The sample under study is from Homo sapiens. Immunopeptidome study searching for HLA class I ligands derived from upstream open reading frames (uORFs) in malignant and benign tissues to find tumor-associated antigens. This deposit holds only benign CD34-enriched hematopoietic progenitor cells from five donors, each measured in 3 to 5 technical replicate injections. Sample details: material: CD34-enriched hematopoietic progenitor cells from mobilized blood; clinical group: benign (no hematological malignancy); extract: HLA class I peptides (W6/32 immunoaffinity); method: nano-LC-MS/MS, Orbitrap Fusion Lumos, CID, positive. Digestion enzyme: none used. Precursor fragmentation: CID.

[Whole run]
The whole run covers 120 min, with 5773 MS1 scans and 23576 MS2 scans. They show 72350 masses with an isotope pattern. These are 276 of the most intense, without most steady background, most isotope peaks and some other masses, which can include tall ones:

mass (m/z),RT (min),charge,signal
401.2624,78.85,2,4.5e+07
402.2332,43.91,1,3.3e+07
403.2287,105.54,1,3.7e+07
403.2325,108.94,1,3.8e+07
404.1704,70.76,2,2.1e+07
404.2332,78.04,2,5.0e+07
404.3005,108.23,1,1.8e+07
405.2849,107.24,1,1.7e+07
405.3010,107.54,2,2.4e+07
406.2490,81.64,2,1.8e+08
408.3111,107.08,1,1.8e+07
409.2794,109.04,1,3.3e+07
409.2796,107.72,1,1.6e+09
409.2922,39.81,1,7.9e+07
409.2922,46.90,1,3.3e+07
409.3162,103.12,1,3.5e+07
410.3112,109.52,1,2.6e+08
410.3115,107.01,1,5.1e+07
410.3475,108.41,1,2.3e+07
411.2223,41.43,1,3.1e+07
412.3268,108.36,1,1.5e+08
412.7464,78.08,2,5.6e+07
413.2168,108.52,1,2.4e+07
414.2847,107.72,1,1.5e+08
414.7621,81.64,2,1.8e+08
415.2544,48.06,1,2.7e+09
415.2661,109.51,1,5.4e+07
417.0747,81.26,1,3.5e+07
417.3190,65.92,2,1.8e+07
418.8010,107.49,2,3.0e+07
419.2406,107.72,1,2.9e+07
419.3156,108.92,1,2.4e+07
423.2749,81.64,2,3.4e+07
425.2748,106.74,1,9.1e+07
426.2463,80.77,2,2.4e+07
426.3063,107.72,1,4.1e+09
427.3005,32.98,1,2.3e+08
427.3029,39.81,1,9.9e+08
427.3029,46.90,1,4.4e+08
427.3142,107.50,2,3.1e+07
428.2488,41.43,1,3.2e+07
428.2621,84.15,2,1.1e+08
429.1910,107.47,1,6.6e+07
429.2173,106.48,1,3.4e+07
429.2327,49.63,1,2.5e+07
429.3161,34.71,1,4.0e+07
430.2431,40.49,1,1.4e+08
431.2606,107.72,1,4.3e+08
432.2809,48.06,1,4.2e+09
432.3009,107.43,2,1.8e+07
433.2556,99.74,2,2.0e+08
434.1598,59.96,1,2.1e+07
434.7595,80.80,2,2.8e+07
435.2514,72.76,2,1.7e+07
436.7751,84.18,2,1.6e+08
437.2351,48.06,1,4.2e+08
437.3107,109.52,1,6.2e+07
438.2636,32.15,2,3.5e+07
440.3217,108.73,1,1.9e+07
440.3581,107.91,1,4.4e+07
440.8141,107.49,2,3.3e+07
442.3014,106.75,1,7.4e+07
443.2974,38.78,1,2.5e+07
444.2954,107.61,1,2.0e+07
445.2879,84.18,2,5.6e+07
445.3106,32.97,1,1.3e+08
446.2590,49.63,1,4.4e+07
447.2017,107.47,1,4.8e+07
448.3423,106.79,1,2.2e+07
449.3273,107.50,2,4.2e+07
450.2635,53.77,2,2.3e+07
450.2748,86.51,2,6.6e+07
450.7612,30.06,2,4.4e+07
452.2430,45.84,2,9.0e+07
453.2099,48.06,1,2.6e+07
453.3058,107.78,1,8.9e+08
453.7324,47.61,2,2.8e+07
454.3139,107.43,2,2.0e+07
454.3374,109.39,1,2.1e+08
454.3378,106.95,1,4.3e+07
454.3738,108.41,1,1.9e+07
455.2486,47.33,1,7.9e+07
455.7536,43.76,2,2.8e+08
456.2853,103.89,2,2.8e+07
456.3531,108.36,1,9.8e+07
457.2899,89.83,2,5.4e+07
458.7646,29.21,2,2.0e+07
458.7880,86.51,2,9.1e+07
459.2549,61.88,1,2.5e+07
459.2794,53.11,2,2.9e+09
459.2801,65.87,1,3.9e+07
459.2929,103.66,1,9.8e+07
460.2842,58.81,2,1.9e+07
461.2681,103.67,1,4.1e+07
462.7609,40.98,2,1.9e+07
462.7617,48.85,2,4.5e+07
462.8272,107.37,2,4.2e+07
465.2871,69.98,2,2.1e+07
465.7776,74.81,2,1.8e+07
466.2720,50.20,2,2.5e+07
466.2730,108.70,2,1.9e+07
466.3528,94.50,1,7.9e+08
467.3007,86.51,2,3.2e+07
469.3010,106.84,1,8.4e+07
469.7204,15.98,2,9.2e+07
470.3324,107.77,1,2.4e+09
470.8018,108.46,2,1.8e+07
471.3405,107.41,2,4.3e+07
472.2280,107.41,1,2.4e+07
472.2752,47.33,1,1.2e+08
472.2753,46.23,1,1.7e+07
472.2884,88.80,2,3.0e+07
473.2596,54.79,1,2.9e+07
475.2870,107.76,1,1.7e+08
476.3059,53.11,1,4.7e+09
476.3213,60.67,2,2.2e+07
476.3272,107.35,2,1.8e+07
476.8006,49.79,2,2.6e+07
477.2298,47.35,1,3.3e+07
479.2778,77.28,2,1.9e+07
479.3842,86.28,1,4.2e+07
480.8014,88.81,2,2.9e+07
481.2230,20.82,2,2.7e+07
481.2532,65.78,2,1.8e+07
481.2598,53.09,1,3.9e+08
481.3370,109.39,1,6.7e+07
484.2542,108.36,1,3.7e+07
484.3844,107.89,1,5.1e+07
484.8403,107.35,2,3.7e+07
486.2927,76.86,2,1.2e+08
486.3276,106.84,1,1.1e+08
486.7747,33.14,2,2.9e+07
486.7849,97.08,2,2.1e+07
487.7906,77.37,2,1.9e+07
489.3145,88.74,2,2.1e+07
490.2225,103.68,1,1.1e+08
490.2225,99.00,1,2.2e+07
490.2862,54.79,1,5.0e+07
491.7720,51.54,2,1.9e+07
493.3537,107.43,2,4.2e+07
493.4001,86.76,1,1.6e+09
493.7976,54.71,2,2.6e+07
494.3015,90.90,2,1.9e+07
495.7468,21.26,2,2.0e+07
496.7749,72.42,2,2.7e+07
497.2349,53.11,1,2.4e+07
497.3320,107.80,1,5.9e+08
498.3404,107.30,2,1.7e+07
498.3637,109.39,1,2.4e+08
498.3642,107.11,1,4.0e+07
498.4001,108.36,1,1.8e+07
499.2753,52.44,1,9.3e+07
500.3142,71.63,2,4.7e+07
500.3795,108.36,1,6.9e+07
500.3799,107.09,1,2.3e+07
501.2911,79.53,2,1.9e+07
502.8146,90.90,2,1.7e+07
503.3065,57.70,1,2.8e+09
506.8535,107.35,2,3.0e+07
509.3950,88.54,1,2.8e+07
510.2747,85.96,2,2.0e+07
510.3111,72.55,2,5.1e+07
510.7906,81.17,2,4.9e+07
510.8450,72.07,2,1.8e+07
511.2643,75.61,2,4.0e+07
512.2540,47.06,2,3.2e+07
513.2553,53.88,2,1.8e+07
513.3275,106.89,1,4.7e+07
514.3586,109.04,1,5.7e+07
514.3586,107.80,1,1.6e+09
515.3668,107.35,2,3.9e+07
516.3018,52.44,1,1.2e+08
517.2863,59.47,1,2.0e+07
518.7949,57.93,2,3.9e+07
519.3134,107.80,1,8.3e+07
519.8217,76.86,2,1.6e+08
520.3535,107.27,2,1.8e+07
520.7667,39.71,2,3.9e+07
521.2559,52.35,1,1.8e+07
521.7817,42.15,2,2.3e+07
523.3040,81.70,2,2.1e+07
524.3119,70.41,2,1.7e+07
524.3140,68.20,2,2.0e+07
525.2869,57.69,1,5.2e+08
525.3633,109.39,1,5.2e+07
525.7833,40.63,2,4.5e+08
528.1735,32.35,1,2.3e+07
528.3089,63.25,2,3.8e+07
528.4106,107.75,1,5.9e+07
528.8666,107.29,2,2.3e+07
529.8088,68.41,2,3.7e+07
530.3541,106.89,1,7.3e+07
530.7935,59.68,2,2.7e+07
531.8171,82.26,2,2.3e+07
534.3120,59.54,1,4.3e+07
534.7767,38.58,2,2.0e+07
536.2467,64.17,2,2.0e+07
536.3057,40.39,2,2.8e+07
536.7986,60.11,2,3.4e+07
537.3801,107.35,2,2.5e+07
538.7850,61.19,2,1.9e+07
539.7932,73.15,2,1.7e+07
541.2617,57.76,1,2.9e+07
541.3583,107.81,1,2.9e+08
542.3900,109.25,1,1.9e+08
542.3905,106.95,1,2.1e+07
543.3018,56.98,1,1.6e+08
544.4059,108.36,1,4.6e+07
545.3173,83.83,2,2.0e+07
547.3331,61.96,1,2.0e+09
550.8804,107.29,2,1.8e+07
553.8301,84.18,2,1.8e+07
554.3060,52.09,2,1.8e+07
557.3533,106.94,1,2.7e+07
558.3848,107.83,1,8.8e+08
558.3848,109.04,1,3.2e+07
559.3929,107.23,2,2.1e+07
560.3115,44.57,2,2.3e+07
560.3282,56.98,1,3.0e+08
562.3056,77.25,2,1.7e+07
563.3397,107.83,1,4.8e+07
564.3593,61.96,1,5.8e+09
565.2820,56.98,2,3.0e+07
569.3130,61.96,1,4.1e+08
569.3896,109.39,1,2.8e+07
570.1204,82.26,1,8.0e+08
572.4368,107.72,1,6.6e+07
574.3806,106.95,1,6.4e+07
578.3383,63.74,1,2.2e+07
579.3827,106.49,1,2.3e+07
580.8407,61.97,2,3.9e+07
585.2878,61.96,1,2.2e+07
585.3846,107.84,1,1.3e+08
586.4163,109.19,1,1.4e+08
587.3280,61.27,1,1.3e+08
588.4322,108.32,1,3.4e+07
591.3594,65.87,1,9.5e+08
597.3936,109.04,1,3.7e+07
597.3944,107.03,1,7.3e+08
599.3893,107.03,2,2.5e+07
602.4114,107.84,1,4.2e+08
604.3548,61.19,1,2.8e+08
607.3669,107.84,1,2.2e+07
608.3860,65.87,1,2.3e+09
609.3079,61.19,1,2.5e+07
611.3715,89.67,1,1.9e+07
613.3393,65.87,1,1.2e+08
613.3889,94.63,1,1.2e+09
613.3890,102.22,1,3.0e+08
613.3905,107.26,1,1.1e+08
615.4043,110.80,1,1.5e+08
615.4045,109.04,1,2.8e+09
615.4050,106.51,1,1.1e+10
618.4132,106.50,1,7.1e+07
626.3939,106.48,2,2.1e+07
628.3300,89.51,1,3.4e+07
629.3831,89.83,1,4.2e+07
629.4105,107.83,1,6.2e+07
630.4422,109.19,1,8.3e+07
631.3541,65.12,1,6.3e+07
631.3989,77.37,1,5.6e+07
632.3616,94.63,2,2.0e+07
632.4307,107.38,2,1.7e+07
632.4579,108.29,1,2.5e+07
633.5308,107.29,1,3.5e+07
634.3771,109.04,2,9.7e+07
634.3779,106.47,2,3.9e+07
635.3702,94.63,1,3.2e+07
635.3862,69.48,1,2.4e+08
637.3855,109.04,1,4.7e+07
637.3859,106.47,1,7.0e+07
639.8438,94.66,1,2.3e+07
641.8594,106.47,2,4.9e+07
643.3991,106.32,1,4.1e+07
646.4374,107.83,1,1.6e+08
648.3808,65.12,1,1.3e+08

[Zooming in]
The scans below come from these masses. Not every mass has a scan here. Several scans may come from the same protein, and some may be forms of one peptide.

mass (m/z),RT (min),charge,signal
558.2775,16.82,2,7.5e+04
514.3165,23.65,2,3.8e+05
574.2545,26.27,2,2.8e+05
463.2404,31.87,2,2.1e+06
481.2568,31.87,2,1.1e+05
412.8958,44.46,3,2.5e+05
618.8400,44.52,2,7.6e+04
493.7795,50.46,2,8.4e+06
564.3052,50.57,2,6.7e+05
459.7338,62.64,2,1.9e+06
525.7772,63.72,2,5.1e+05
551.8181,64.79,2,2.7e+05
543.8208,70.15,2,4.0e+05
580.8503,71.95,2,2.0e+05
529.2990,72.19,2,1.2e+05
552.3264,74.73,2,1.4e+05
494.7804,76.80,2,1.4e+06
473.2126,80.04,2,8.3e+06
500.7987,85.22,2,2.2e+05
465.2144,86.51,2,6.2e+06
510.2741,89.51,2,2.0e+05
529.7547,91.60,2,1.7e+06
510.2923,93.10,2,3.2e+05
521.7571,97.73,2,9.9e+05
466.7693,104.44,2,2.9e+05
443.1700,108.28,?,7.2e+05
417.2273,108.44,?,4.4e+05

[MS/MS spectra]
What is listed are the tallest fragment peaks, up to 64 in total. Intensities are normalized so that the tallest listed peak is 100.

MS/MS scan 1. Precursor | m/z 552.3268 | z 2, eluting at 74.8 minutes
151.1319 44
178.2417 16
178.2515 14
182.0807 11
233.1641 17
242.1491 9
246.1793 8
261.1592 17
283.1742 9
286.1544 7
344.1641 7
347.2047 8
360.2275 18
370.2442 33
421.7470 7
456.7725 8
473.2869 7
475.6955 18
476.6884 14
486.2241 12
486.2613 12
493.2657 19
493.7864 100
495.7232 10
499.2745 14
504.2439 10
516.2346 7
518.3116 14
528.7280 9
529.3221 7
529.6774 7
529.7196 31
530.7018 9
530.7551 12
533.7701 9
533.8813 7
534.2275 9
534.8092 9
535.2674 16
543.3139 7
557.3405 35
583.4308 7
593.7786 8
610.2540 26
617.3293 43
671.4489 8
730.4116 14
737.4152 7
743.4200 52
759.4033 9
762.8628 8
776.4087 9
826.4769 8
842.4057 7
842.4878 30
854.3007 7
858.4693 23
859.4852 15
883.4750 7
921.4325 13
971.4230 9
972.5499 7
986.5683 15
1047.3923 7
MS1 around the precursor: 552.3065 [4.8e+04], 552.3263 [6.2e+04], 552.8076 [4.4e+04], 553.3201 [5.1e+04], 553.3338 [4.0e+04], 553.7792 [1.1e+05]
Interpreted peaks:
y2 +KV: 246.1793
y6: 671.4489
b5: 504.2439
b6 +L: 617.3293
b7 +L: 730.4116
b8 +Q: 858.4693
b9 +K: 986.5683
b9²⁺: 493.7864
parent-H2O²⁺: 543.3139
int. LQK: 370.2442
Plausible peptides:
1) GLDFALLQKV (confidence 70%)
Protein: Protein Red (IK, Q13123), if the peptide is right

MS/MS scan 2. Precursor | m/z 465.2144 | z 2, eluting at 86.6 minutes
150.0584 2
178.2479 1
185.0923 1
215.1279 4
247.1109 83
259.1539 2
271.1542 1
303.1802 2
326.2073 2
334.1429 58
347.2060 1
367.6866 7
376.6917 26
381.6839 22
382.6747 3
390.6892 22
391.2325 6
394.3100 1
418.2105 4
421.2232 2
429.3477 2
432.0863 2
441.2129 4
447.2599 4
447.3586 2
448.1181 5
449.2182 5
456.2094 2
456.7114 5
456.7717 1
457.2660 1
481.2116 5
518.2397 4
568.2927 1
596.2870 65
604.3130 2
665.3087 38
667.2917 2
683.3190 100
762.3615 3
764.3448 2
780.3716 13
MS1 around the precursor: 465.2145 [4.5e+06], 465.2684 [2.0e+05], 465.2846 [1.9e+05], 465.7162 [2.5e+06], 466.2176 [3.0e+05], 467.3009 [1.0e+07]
Interpreted peaks:
y1 +M: 150.0584
y2 +P: 247.1109
y3 +S: 334.1429
y4 +F: 481.2116
b4: 449.2182
b5 +F: 596.2870
b6 +S: 683.3190
b7 +P: 780.3716
y6-H2O: 667.2917
y7-H2O: 764.3448
b6-H2O: 665.3087
b7-H2O: 762.3615
a4: 421.2232
a5: 568.2927
parent-H2O²⁺: 456.2094
int. SP: 185.0923
Plausible peptides:
1) FPGFFSPM (confidence 99%)
Protein: Fibrinogen alpha chain (FGA, P02671)

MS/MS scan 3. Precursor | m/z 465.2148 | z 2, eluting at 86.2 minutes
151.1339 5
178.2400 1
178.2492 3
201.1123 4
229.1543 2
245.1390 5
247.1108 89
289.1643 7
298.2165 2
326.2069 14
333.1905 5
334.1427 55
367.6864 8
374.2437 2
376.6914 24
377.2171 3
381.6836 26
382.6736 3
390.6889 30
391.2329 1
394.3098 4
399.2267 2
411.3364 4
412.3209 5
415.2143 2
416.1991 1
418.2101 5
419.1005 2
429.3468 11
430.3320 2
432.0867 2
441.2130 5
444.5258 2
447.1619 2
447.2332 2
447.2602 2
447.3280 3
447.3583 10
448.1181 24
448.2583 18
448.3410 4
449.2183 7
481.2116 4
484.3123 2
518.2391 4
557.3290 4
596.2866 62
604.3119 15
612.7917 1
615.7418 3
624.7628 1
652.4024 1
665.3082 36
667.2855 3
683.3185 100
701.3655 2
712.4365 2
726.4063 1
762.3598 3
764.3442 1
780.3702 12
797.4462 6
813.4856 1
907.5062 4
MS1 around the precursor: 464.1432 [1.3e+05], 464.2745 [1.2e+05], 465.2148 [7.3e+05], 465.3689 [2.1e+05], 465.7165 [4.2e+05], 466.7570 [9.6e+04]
Same precursor as scan 2 and at about the same time. Shared peaks include that scan's b4, b5, b6, b7, y2, y3 and y4.
Interpreted peaks:
y2 +PM: 247.1108
y3 +S: 334.1427
y4 +F: 481.2116
b4: 449.2183
b5 +F: 596.2866
b6 +S: 683.3185
b7 +P: 780.3702
y6-H2O: 667.2855
y7-H2O: 764.3442
b6-H2O: 665.3082
b7-H2O: 762.3598
Plausible peptides:
1) FPGFFSPM (confidence 99%)
Protein: Fibrinogen alpha chain (FGA, P02671)
Likely interfering peptide: FILPIGATV, charge 2, m/z 465.79; its peaks: b3 374.2437, y6 557.3290, b7 712.4365, b8 813.4856

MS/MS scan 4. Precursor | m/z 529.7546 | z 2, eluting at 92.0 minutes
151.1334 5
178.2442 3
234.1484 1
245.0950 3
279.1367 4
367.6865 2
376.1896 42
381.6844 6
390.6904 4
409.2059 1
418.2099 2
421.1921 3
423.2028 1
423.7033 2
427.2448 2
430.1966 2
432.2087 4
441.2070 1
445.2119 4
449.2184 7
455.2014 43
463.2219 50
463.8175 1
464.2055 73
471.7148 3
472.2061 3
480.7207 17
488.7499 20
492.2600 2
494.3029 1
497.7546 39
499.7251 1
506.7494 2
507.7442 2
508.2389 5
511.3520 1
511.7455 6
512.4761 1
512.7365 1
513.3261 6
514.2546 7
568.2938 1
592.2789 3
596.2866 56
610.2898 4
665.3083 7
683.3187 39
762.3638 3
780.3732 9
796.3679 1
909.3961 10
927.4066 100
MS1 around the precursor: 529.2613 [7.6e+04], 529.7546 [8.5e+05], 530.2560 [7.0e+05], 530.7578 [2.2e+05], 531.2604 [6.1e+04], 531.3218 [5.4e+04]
Against scan 3, this peptide measures about 129.08 Da heavier. The peaks in common include scan 3's b4, b5, b6 and b7. Moved by the same mass: that scan's y2 to 376.1896 (y3 here), y3 to 463.2219 (y4 here), y4 to 610.2898 (y5 here).
Interpreted peaks:
y2 +M[Oxidation]L: 279.1367
y3 +P: 376.1896
y4 +S: 463.2219
y5 +F: 610.2898
b4: 449.2184
b5 +F: 596.2866
b6 +S: 683.3187
b7 +P: 780.3732
b8 +M[Oxidation]: 927.4066
y4-H2O: 445.2119
y5-H2O: 592.2789
y7-H2O: 796.3679
b6-H2O: 665.3083
b7-H2O: 762.3638
b8-H2O: 909.3961
a5: 568.2938
parent-CH4SO²⁺: 497.7546
int. PM[Oxidation]: 245.0950
Plausible peptides:
1) FPGFFSPM[Oxidation]L (confidence 95%)
Protein: Fibrinogen alpha chain (FGA, P02671)

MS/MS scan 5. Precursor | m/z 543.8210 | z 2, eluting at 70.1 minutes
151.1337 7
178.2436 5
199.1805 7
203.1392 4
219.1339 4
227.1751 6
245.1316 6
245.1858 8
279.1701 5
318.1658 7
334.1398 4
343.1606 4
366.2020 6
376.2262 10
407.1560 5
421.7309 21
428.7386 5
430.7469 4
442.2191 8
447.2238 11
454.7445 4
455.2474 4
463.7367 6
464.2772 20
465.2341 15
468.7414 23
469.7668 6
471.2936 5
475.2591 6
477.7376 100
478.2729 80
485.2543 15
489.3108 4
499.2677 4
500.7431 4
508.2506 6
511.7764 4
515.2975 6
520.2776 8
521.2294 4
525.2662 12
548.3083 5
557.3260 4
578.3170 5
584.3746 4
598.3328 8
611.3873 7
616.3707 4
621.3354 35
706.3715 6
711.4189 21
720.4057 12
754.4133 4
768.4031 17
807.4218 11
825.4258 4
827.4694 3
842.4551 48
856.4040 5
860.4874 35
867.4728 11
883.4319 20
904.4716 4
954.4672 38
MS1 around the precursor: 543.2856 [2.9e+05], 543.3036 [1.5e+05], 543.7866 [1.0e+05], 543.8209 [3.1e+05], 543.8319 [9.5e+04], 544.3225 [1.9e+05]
Interpreted peaks:
y2 +LL: 245.1858
y3 +M: 376.2262
y4 +I: 489.3108
b4: 499.2677
b5 +V: 598.3328
b6 +I: 711.4189
b7 +M: 842.4551
b7²⁺: 421.7309
b8²⁺ +L: 478.2729
y2-H2O: 227.1751
b7-NH3: 825.4258
Plausible peptides:
1) QRDVVIMLL (confidence 99%)
Protein: Ras-related protein Rab-37 (RAB37, Q96AX2)

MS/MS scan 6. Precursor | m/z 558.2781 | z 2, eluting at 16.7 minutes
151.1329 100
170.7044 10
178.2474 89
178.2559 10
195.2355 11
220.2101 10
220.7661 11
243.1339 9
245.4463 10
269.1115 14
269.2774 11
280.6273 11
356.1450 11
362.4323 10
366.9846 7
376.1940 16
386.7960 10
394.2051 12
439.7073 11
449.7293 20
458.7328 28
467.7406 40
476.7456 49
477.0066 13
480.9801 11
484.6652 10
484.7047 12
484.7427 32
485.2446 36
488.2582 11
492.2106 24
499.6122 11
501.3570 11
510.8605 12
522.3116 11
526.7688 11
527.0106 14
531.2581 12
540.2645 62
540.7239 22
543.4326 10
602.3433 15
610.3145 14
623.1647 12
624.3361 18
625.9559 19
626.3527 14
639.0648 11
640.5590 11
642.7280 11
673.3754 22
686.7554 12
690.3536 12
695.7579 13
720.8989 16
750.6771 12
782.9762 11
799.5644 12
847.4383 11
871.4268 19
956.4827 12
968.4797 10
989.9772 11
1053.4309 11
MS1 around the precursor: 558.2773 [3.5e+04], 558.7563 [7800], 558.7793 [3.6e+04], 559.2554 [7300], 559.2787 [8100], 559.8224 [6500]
Interpreted peaks:
y2 +SY: 269.1115
y3 +S: 356.1450
y8: 871.4268
y9 +P: 968.4797
y9²⁺: 484.7427
b4: 488.2582
b6 +GK: 673.3754
b8 +SS: 847.4383
b9²⁺ +S: 467.7406
b9-H2O²⁺: 458.7328
y9²⁺ isotope: 485.2446
Plausible peptides:
1) FPSRGKSSSY (confidence 99%)
Protein: Fibrinogen alpha chain (FGA, P02671)

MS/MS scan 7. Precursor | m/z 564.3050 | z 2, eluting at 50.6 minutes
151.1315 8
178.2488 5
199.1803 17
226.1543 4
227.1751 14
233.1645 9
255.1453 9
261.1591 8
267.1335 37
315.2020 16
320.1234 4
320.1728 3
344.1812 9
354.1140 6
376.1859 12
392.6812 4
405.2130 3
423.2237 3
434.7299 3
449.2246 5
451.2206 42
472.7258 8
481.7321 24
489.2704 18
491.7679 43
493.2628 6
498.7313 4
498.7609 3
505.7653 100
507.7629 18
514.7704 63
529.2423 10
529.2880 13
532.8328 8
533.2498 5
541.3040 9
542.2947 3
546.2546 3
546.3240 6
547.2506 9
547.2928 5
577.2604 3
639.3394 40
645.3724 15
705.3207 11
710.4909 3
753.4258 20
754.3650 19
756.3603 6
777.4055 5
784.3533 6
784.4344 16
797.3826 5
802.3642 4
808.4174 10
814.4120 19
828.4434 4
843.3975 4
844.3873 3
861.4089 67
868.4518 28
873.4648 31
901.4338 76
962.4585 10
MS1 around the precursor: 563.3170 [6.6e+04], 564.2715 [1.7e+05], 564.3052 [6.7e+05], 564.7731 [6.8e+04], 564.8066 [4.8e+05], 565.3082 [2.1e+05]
Interpreted peaks:
y2 +HV: 255.1453
y5 +RPM: 639.3394
y5²⁺: 320.1728
y6 +D: 754.3650
y7 +F: 901.4338
y7²⁺: 451.2206
y8²⁺ +L: 507.7629
b2 +LL: 227.1751
b4 +FD: 489.2704
b5 +R: 645.3724
b7 +PM: 873.4648
b8²⁺ +H: 505.7653
y8-H2O²⁺: 498.7609
a2: 199.1803
Plausible peptides:
1) LLFDRPMHV (confidence 99%)
Protein: Heterogeneous nuclear ribonucleoprotein M (HNRNPM, P52272)
Likely interfering peptide: FLDPNNIPKA, charge 2, m/z 564.81; its peaks: b2 261.1591, y3 315.2020, b3 376.1859, y7 753.4258, b7 814.4120, y8 868.4518

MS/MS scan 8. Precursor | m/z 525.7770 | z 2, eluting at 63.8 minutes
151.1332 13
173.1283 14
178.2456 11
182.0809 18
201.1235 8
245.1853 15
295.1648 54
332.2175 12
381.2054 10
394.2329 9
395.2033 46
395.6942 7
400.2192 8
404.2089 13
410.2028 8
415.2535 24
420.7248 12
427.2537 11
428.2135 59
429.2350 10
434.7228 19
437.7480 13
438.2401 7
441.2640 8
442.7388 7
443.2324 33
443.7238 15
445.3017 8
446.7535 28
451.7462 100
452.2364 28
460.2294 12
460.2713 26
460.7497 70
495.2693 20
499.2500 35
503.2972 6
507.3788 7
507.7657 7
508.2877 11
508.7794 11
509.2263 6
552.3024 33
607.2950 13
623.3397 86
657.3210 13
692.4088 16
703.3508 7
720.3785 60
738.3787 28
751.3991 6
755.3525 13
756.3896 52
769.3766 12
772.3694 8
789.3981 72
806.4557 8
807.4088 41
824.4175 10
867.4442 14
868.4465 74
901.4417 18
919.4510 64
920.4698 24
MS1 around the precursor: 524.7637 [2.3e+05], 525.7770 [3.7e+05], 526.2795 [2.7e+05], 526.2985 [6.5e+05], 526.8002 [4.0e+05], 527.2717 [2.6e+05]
Interpreted peaks:
y2 +YL: 295.1648
y3 +V: 394.2329
y5 +GT: 552.3024
y6 +A: 623.3397
y8 +GA: 751.3991
b5: 428.2135
b6 +A: 499.2500
b8 +GT: 657.3210
b9 +V: 756.3896
b10 +Y: 919.4510
b5-H2O: 410.2028
b9-H2O: 738.3787
b10-H2O: 901.4417
a5: 400.2192
Plausible peptides:
1) ALDGAAGTVYL (confidence 99%)
Protein: Plexin-D1 (PLXND1, Q9Y4D7)

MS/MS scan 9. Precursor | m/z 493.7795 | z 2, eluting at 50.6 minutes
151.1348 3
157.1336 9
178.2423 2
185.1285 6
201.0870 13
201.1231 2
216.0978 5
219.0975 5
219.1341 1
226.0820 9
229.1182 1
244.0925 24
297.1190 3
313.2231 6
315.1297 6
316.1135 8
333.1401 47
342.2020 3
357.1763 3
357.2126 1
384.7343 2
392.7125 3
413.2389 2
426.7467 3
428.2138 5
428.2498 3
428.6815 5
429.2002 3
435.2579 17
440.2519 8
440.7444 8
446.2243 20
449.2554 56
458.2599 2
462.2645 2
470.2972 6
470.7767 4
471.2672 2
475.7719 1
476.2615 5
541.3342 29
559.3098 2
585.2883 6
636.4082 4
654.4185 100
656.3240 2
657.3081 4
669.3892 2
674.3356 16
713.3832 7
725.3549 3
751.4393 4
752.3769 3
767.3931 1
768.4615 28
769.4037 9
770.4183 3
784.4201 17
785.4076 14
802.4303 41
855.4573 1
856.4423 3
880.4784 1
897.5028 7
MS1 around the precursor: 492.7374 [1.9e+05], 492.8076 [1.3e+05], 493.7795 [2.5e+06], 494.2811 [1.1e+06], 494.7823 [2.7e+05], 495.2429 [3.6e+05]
Interpreted peaks:
y2 +EA: 219.0975
y3 +N: 333.1401
y4 +I: 446.2243
y5 +L: 559.3098
y6 +D: 674.3356
y7 +K: 802.4303
y8²⁺ +L: 458.2599
b2 +AL: 185.1285
b3 +K: 313.2231
b4 +D: 428.2498
b5 +L: 541.3342
b6 +I: 654.4185
b7 +N: 768.4615
b7²⁺: 384.7343
b8 +E: 897.5028
b8²⁺: 449.2554
y2-H2O: 201.0870
y3-H2O: 315.1297
y3-NH3: 316.1135
y4-H2O: 428.2138
y4-NH3: 429.2002
y6-H2O: 656.3240
y6-NH3: 657.3081
y7-H2O: 784.4201
y7-NH3: 785.4076
y7-H2O²⁺: 392.7125
b6-H2O: 636.4082
b7-NH3: 751.4393
b8-NH3: 880.4784
b8-H2O²⁺: 440.2519
b8-NH3²⁺: 440.7444
a2: 157.1336
int. DL-CO: 201.1231
int. NE-CO: 216.0978
int. NE-H2O: 226.0820
int. DL: 229.1182
int. NE: 244.0925
int. DLI: 342.2020
int. INE: 357.1763
int. LKD: 357.2126
int. LKDL: 470.2972
Plausible peptides:
1) ALKDLINEA (confidence 99%)
Protein: Proliferating cell nuclear antigen (PCNA, P12004)

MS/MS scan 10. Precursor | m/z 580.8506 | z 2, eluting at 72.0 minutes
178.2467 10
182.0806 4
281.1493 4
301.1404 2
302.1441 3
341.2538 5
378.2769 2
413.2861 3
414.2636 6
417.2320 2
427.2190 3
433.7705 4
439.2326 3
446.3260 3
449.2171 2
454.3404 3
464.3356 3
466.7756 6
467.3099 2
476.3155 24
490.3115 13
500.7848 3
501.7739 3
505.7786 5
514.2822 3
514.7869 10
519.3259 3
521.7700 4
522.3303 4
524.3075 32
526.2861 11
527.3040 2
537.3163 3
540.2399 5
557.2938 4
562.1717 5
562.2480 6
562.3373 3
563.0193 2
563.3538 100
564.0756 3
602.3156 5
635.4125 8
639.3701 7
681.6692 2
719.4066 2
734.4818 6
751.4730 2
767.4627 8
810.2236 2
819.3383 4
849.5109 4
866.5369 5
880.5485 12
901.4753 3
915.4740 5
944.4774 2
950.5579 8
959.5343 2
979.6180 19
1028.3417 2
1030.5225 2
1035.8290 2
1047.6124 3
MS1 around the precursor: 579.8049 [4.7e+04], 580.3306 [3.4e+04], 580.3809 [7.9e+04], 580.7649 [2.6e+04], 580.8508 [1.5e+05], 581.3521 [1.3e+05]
Interpreted peaks:
y1 +Y: 182.0806
y2 +V: 281.1493
y4 +KI: 522.3303
y5 +L: 635.4125
y6 +V: 734.4818
y7 +D: 849.5109
y8 +T: 950.5579
y9 +P: 1047.6124
y9²⁺: 524.3075
b4: 427.2190
b5 +V: 526.2861
b6 +L: 639.3701
b7 +K: 767.4627
b8 +I: 880.5485
b9 +V: 979.6180
b9²⁺: 490.3115
y8-H2O²⁺: 466.7756
int. VLK: 341.2538
int. VLKI: 454.3404
Plausible peptides:
1) IPTDVLKIVY (confidence 99%)
Protein: Endoplasmic reticulum aminopeptidase 2 (ERAP2, Q6P179)

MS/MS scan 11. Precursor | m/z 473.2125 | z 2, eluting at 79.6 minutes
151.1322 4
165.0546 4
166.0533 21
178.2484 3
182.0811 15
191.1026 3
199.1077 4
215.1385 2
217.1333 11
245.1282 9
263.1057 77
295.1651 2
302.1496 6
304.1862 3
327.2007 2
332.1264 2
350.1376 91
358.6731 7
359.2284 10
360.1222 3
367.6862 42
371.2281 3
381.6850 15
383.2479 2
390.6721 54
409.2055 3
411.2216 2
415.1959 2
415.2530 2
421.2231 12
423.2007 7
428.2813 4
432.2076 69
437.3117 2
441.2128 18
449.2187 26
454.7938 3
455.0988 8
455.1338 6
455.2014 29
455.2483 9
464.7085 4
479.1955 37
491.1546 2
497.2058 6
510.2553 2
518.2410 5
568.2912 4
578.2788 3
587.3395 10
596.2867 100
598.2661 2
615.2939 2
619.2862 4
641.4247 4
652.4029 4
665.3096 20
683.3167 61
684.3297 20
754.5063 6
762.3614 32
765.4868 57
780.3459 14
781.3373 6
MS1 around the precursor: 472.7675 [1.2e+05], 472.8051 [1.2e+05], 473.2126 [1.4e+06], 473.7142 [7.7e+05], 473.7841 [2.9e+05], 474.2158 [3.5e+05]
Relative to scan 3, this peptide measures about 16.00 Da heavier. Shared peaks include that scan's b4, b5 and b6. Shifted by that mass: scan 3's y2 to 263.1057, y3 to 350.1376, y4 to 497.2058.
Interpreted peaks:
y1 +M[Oxidation]: 166.0533
y2 +P: 263.1057
y3 +S: 350.1376
y4 +F: 497.2058
b2 +FP: 245.1282
b3 +G: 302.1496
b4 +F: 449.2187
b5 +F: 596.2867
b6 +S: 683.3167
y2-CH4SO: 199.1077
y3-H2O: 332.1264
y4-H2O: 479.1955
b5-H2O: 578.2788
b6-H2O: 665.3096
b7-H2O: 762.3614
a2: 217.1333
a4: 421.2231
a5: 568.2912
parent-CH4SO²⁺: 441.2128
Plausible peptides:
1) FPGFFSPM[Oxidation] (confidence 98%)
Protein: Fibrinogen alpha chain (FGA, P02671)

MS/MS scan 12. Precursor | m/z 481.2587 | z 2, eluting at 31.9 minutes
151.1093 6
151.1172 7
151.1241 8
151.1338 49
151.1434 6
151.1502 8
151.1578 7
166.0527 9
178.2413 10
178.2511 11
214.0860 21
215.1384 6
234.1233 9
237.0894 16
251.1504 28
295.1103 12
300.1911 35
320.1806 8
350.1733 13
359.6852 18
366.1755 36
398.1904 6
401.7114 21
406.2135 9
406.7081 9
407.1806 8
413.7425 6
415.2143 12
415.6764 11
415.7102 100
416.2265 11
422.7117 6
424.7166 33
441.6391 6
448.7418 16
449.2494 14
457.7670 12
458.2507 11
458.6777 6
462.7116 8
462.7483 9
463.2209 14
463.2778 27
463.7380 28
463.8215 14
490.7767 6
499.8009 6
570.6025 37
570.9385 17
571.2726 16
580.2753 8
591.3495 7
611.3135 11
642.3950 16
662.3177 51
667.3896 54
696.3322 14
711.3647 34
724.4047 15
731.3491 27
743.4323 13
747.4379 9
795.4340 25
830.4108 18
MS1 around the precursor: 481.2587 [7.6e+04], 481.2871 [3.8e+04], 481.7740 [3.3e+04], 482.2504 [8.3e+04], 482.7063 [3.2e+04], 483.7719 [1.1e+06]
Interpreted peaks:
y6: 711.3647
y7²⁺ +H: 424.7166
b2 +LH: 251.1504
b3 +D: 366.1755
b6 +VEH: 731.3491
b7 +V: 830.4108
b7²⁺: 415.7102
b7-H2O²⁺: 406.7081
Plausible peptides:
1) LHDVEHVL (confidence 99%)
Protein: Prefoldin subunit 5 (PFDN5, Q99471)

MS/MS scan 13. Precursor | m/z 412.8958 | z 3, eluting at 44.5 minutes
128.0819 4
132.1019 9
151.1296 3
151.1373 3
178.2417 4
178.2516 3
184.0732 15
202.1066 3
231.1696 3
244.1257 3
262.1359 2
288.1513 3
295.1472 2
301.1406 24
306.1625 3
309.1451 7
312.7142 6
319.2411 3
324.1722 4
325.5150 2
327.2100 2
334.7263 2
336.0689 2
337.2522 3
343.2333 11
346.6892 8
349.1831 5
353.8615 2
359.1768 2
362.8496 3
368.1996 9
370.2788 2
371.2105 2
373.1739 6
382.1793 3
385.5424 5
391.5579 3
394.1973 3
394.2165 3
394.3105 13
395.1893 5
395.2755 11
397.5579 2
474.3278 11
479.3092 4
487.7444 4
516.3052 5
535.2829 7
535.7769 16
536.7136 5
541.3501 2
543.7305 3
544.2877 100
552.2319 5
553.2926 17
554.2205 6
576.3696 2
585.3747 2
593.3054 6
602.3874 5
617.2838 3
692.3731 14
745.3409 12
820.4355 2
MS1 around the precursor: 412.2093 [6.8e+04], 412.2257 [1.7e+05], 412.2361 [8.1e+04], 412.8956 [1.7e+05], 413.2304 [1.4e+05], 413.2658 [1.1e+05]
Interpreted peaks:
y1 +L: 132.1019
y4 +KTL: 474.3278
y5 +Q: 602.3874
b5²⁺: 382.1793
b8²⁺ +KTL: 553.2926
b4-H2O: 617.2838
b4-H2O²⁺: 309.1451
b5-H2O: 745.3409
b5-H2O²⁺: 373.1739
b7-H2O²⁺: 487.7444
b8-H2O²⁺: 544.2877
int. KTL: 343.2333
Plausible peptides:
1) ERYWQKTLL (confidence 90%)
Protein: Plexin-D1 (PLXND1, Q9Y4D7)

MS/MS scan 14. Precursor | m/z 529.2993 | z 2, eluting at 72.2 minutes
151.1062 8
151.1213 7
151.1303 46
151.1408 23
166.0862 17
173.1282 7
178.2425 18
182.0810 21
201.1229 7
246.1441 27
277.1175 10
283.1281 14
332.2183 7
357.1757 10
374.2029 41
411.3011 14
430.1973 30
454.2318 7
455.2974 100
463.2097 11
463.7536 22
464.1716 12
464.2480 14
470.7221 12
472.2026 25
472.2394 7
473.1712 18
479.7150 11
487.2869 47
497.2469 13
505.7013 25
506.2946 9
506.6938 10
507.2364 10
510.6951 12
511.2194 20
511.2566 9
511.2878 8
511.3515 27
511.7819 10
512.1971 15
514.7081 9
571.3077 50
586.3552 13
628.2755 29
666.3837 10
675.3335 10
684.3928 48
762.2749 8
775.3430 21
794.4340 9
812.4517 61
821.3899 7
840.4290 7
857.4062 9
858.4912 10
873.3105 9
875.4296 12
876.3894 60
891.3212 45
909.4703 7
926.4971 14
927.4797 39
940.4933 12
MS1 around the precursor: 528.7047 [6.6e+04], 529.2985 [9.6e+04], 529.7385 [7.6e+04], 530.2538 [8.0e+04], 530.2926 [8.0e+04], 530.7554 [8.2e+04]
Interpreted peaks:
y2 +NL: 246.1441
y3 +Q: 374.2029
y4 +L: 487.2869
y5 +V: 586.3552
b4: 472.2394
b5 +V: 571.3077
b6 +L: 684.3928
b7 +Q: 812.4517
b8 +N: 926.4971
y3-NH3: 357.1757
b4-H2O: 454.2318
b6-H2O: 666.3837
b7-H2O: 794.4340
b8-NH3: 909.4703
Plausible peptides:
1) QLTEVLQNL (confidence 90%)
2) LETQVIQLN (confidence 10%)
More than one peptide fits the precursor and some of the fragments.
Protein: Tetratricopeptide repeat protein 17 (TTC17, Q96AE7)

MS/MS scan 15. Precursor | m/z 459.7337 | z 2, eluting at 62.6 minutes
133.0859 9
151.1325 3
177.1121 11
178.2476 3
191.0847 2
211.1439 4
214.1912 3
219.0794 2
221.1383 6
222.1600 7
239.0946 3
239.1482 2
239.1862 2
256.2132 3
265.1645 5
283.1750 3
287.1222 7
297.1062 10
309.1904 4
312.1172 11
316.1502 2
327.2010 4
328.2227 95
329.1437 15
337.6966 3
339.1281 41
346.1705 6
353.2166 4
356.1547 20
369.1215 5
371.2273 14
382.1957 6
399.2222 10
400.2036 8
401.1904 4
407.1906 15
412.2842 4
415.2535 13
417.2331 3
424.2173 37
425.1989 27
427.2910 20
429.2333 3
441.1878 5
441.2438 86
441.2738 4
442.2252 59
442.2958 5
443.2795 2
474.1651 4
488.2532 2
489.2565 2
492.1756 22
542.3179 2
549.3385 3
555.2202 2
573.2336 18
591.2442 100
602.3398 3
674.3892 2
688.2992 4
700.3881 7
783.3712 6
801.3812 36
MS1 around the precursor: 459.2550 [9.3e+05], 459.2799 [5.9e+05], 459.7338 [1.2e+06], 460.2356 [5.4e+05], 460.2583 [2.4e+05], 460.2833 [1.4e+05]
Interpreted peaks:
y3 +PLV: 328.2227
y4 +V: 427.2910
y5 +D: 542.3179
y7 +SA: 700.3881
b2 +SM: 219.0794
b5 +SAD: 492.1756
b6 +V: 591.2442
b7 +P: 688.2992
b8 +L: 801.3812
b5-H2O: 474.1651
b6-H2O: 573.2336
b8-H2O: 783.3712
a2: 191.0847
Plausible peptides:
1) SMSADVPLV (confidence 99%)
Protein: Proliferating cell nuclear antigen (PCNA, P12004)

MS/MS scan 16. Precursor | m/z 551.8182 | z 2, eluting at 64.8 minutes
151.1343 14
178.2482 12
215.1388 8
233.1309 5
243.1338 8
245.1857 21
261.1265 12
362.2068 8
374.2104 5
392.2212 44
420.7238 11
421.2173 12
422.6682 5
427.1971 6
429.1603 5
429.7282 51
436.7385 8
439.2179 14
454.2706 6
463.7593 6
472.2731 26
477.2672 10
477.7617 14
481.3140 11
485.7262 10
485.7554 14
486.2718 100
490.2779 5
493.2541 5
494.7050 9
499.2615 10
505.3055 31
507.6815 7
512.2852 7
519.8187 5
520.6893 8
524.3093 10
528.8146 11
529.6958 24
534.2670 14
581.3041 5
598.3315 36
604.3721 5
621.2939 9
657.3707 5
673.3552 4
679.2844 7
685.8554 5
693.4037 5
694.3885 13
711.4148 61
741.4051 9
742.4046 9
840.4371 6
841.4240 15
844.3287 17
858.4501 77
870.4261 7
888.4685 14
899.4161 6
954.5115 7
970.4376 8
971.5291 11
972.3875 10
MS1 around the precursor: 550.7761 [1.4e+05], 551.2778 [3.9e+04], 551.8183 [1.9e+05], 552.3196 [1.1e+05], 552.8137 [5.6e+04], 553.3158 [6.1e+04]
Relative to scan 5, this peptide measures about 15.99 Da heavier. Shared peaks include that scan's b4, b5, b6 and y2. Moved by the same mass, divided by the ion's charge: that scan's b7 to 858.4501, b7²⁺ to 429.7282, b8²⁺ to 486.2718, y3 to 392.2212, y4 to 505.3055.
Interpreted peaks:
y2 +LL: 245.1857
y3 +M[Oxidation]: 392.2212
y4 +I: 505.3055
y5 +V: 604.3721
b4: 499.2615
b5 +V: 598.3315
b6 +I: 711.4148
b7 +M[Oxidation]: 858.4501
b7²⁺: 429.7282
b8 +L: 971.5291
b8²⁺: 486.2718
y3-H2O: 374.2104
b5-NH3: 581.3041
b6-H2O: 693.4037
b6-NH3: 694.3885
b7-H2O: 840.4371
b7-NH3: 841.4240
b7-H2O²⁺: 420.7238
b7-NH3²⁺: 421.2173
b8-NH3: 954.5115
b8-H2O²⁺: 477.2672
b8-NH3²⁺: 477.7617
parent-CH4SO²⁺: 519.8187
int. IM[Oxidation]-CO: 233.1309
int. IM[Oxidation]: 261.1265
Plausible peptides:
1) QRDVVIM[Oxidation]LL (confidence 99%)
Protein: Ras-related protein Rab-37 (RAB37, Q96AX2)

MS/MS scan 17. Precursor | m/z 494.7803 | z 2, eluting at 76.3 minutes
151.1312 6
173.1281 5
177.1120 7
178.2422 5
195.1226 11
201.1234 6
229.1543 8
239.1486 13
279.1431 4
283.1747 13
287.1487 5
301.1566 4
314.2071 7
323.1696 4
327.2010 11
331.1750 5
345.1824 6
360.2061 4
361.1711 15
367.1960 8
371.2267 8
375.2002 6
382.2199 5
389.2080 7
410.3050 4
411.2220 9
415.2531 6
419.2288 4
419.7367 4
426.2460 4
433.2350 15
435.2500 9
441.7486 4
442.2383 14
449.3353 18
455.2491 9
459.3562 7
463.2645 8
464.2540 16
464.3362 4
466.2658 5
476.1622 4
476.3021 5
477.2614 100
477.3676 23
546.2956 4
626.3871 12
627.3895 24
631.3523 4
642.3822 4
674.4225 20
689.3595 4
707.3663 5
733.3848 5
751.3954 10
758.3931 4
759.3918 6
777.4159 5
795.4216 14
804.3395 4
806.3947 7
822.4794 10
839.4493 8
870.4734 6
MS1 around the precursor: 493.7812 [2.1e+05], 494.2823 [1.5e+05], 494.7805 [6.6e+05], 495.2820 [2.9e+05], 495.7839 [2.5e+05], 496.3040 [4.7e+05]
Interpreted peaks: no assignments
Plausible peptides: unidentified

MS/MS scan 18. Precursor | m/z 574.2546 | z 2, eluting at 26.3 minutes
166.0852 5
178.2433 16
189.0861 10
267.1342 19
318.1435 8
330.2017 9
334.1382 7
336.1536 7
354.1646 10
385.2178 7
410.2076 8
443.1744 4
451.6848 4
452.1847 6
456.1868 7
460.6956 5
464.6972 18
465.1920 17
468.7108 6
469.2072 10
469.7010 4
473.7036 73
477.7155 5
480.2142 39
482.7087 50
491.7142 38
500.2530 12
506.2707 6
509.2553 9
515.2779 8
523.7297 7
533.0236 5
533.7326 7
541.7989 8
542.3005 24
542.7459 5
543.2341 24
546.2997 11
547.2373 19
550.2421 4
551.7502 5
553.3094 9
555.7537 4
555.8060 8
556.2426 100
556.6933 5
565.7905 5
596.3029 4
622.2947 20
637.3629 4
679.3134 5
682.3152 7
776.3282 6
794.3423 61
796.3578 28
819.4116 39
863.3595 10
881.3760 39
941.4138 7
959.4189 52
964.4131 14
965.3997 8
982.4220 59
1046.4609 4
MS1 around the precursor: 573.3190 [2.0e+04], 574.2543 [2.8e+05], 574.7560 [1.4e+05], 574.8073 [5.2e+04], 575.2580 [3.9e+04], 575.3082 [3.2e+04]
Interpreted peaks:
y1 +F: 166.0852
y2 +T: 267.1342
y3 +S: 354.1646
y6 +RGD: 682.3152
y7 +N: 796.3578
y8 +Y: 959.4189
y8²⁺: 480.2142
y9 +S: 1046.4609
y9²⁺: 523.7297
b2 +TS: 189.0861
b5 +YNR: 622.2947
b6 +G: 679.3134
b7 +D: 794.3423
b8 +S: 881.3760
b9 +T: 982.4220
b9²⁺: 491.7142
y3-H2O: 336.1536
y8-H2O: 941.4138
b3-H2O: 334.1382
b7-H2O: 776.3282
b8-H2O: 863.3595
b9-H2O: 964.4131
b9-NH3: 965.3997
b9-H2O²⁺: 482.7087
Plausible peptides:
1) TSYNRGDSTF (confidence 99%)
Protein: Fibrinogen alpha chain (FGA, P02671)

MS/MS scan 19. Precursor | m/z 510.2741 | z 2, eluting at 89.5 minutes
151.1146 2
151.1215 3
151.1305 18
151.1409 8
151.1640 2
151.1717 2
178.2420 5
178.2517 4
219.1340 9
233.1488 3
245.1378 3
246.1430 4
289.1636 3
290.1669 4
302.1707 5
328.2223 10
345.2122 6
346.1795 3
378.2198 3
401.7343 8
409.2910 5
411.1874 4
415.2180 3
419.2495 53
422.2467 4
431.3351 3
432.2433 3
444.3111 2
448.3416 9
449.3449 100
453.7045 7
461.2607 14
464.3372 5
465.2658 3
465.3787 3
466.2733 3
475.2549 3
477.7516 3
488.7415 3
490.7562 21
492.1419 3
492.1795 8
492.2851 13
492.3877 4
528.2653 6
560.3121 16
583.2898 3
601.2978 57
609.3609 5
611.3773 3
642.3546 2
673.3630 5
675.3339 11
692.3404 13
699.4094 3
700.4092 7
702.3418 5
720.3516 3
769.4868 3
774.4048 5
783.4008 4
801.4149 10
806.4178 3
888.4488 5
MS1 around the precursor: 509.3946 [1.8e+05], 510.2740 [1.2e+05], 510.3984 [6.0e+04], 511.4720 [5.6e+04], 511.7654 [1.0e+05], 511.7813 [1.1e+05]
Interpreted peaks:
y2 +SL: 219.1340
y4 +TV: 419.2495
y6 +DW: 720.3516
b4: 415.2180
b5 +W: 601.2978
b6 +T: 702.3418
b7 +V: 801.4149
b8 +S: 888.4488
b5-H2O: 583.2898
b7-H2O: 783.4008
Plausible peptides:
1) SLVDWTVSL (confidence 99%)
Protein: Two pore channel protein 2 (TPCN2, Q8NHX9)

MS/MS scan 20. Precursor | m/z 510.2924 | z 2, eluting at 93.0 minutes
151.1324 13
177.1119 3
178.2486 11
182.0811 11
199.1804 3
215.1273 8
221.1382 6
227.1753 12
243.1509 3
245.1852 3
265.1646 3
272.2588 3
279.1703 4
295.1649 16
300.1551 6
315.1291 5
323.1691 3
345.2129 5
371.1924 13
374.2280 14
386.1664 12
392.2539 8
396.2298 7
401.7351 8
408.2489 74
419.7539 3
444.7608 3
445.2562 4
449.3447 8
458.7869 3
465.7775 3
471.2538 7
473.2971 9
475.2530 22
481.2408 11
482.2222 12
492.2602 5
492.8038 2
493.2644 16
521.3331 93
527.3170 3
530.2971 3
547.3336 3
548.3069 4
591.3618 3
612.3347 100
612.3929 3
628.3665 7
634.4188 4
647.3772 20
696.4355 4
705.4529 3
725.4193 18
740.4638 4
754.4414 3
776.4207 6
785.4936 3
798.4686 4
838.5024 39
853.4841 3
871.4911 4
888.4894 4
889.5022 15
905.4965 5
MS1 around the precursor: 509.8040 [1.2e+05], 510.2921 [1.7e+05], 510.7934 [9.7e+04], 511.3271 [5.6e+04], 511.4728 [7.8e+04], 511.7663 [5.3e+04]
Interpreted peaks:
y1 +Y: 182.0811
y2 +L: 295.1649
y3 +L: 408.2489
y4 +L: 521.3331
y5 +L: 634.4188
y6 +A: 705.4529
b3 +DAQ: 315.1291
b4 +A: 386.1664
b6 +LL: 612.3347
b7 +L: 725.4193
b8 +L: 838.5024
b5-H2O: 481.2408
b5-NH3: 482.2222
int. LL-CO: 199.1804
int. LL: 227.1753
Plausible peptides:
1) DAQALLLLY (confidence 99%)
Protein: Ras-related protein Rab-37 (RAB37, Q96AX2)

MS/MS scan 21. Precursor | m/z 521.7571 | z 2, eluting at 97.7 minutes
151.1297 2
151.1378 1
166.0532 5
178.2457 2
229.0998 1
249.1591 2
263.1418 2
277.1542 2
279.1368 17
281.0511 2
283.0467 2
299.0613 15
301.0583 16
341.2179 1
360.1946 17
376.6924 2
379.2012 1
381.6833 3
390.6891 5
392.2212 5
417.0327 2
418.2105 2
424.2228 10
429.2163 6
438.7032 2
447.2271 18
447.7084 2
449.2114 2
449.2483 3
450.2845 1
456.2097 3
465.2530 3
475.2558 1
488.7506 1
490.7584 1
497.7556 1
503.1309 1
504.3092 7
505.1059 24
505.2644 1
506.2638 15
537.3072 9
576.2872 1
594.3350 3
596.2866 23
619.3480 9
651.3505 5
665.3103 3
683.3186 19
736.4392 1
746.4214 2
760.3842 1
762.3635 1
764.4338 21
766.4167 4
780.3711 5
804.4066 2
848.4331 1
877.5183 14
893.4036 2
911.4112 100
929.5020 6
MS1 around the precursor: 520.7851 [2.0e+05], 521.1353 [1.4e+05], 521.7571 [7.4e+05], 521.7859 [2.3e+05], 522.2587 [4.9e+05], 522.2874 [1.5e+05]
Compared with scan 4, this peptide measures about 15.99 Da lighter. Recurring here: that scan's b5, b6 and b7. Moved by the same mass: that scan's b8 to 911.4112, y2 to 263.1418, y3 to 360.1946, y4 to 447.2271.
Interpreted peaks:
y2 +ML: 263.1418
y3 +P: 360.1946
y4 +S: 447.2271
b5: 596.2866
b6 +S: 683.3186
b7 +P: 780.3711
b8 +M: 911.4112
y4-H2O: 429.2163
y5-H2O: 576.2872
b6-H2O: 665.3103
b7-H2O: 762.3635
b8-H2O: 893.4036
int. PM: 229.0998
Plausible peptides:
1) FPGFFSPML (confidence 95%)
Protein: Fibrinogen alpha chain (FGA, P02671)
Likely interfering peptide: YLFLGGILM[Oxidation], charge 2, m/z 521.79; its peaks: y1 166.0532, b2 277.1542, y2 279.1368, y3 392.2212, b3 424.2228, y5 506.2638, b4 537.3072, y6 619.3480, b6 651.3505, b7 764.4338, y7 766.4167, b8 877.5183

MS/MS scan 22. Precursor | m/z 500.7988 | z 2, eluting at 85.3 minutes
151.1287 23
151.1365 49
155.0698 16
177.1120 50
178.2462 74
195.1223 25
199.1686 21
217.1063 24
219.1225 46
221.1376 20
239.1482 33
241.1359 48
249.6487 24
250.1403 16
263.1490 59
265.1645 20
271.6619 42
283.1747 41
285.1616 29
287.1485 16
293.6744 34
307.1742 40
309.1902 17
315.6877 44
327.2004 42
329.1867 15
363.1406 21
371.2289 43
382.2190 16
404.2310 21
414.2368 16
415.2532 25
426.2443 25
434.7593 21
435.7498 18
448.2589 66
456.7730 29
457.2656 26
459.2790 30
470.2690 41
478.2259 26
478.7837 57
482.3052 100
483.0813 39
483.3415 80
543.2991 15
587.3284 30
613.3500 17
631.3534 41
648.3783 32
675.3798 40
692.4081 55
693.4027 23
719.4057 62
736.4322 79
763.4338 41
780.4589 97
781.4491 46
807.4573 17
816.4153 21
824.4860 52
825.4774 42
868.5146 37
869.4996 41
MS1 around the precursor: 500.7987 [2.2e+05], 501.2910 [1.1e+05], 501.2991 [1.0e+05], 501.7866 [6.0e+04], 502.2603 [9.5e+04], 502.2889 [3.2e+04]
Interpreted peaks: no assignments
Plausible peptides: not identified

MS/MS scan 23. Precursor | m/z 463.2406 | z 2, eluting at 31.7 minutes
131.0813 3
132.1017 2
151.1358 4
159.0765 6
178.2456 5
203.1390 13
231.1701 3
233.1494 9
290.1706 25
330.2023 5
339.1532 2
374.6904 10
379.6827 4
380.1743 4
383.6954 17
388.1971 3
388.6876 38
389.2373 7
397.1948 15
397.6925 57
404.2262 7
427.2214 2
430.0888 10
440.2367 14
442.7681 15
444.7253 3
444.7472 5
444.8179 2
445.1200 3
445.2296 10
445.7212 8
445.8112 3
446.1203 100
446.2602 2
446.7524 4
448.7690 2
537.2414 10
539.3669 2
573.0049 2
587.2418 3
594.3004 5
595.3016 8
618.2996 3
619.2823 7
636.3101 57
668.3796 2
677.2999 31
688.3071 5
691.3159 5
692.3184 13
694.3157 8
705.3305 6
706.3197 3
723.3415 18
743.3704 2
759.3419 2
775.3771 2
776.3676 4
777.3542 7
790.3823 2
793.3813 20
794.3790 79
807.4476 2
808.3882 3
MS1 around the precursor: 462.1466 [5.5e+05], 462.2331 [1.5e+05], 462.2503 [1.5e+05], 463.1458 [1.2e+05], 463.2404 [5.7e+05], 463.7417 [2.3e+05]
Interpreted peaks:
y1 +L: 132.1017
y2 +A: 203.1390
y3 +S: 290.1706
b6: 636.3101
b7 +S: 723.3415
b8 +A: 794.3790
b8²⁺: 397.6925
b6-NH3: 619.2823
b7-H2O: 705.3305
b7-NH3: 706.3197
b8-H2O: 776.3676
b8-NH3: 777.3542
b8-H2O²⁺: 388.6876
int. AS-CO: 131.0813
int. AS: 159.0765
Plausible peptides:
1) GHLQEASAL (confidence 95%)
2) QHGDVVSAI (confidence 5%)
More than one peptide fits the precursor and some of the fragments.
Protein: DNA excision repair protein ERCC-6 (ERCC6, Q03468)

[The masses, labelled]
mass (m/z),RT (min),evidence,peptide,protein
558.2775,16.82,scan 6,FPSRGKSSSY,FGA
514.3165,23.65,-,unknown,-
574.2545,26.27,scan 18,TSYNRGDSTF,FGA
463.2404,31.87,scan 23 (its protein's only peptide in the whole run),GHLQEASAL,ERCC6 (rests on one peptide)
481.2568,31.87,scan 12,LHDVEHVL,PFDN5
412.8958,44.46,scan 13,ERYWQKTLL,PLXND1
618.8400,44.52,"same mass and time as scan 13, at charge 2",ERYWQKTLL,PLXND1
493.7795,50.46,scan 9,ALKDLINEA,PCNA
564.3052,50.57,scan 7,LLFDRPMHV,HNRNPM
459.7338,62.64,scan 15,SMSADVPLV,PCNA
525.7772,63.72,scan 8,ALDGAAGTVYL,PLXND1
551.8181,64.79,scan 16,QRDVVIM[Oxidation]LL,RAB37
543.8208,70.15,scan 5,QRDVVIMLL,RAB37
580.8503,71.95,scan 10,IPTDVLKIVY,ERAP2
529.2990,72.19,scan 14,QLTEVLQNL,TTC17
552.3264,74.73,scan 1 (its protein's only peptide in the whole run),GLDFALLQKV (uncertain),"IK, if the peptide is right (rests on one peptide)"
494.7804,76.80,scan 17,unknown,-
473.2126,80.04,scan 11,FPGFFSPM[Oxidation],FGA
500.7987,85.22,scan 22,unknown,-
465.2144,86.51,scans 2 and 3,FPGFFSPM,FGA
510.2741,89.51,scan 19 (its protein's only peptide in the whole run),SLVDWTVSL,TPCN2 (rests on one peptide)
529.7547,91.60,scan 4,FPGFFSPM[Oxidation]L,FGA
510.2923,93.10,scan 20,DAQALLLLY,RAB37
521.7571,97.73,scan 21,FPGFFSPML,FGA
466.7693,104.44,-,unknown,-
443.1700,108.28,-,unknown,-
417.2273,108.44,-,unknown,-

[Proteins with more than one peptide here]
- Scans 2, 3, 4, 6, 11, 18 and 21: 4 peptides of Fibrinogen alpha chain (FGA, P02671). These scans cover residues 529-537, 570-579 and 587-596 of its 866 residues.
- Scans 5, 16 and 20: 2 peptides of Ras-related protein Rab-37 (RAB37, Q96AX2). These scans cover residues 102-110 and 133-141 of its 223 residues.
- Scans 8 and 13: 2 peptides of Plexin-D1 (PLXND1, Q9Y4D7). These scans cover residues 63-73 and 1301-1309 of its 1925 residues.
- Scans 9 and 15: 2 peptides of Proliferating cell nuclear antigen (PCNA, P12004). These scans cover residues 18-26 and 228-236 of its 261 residues.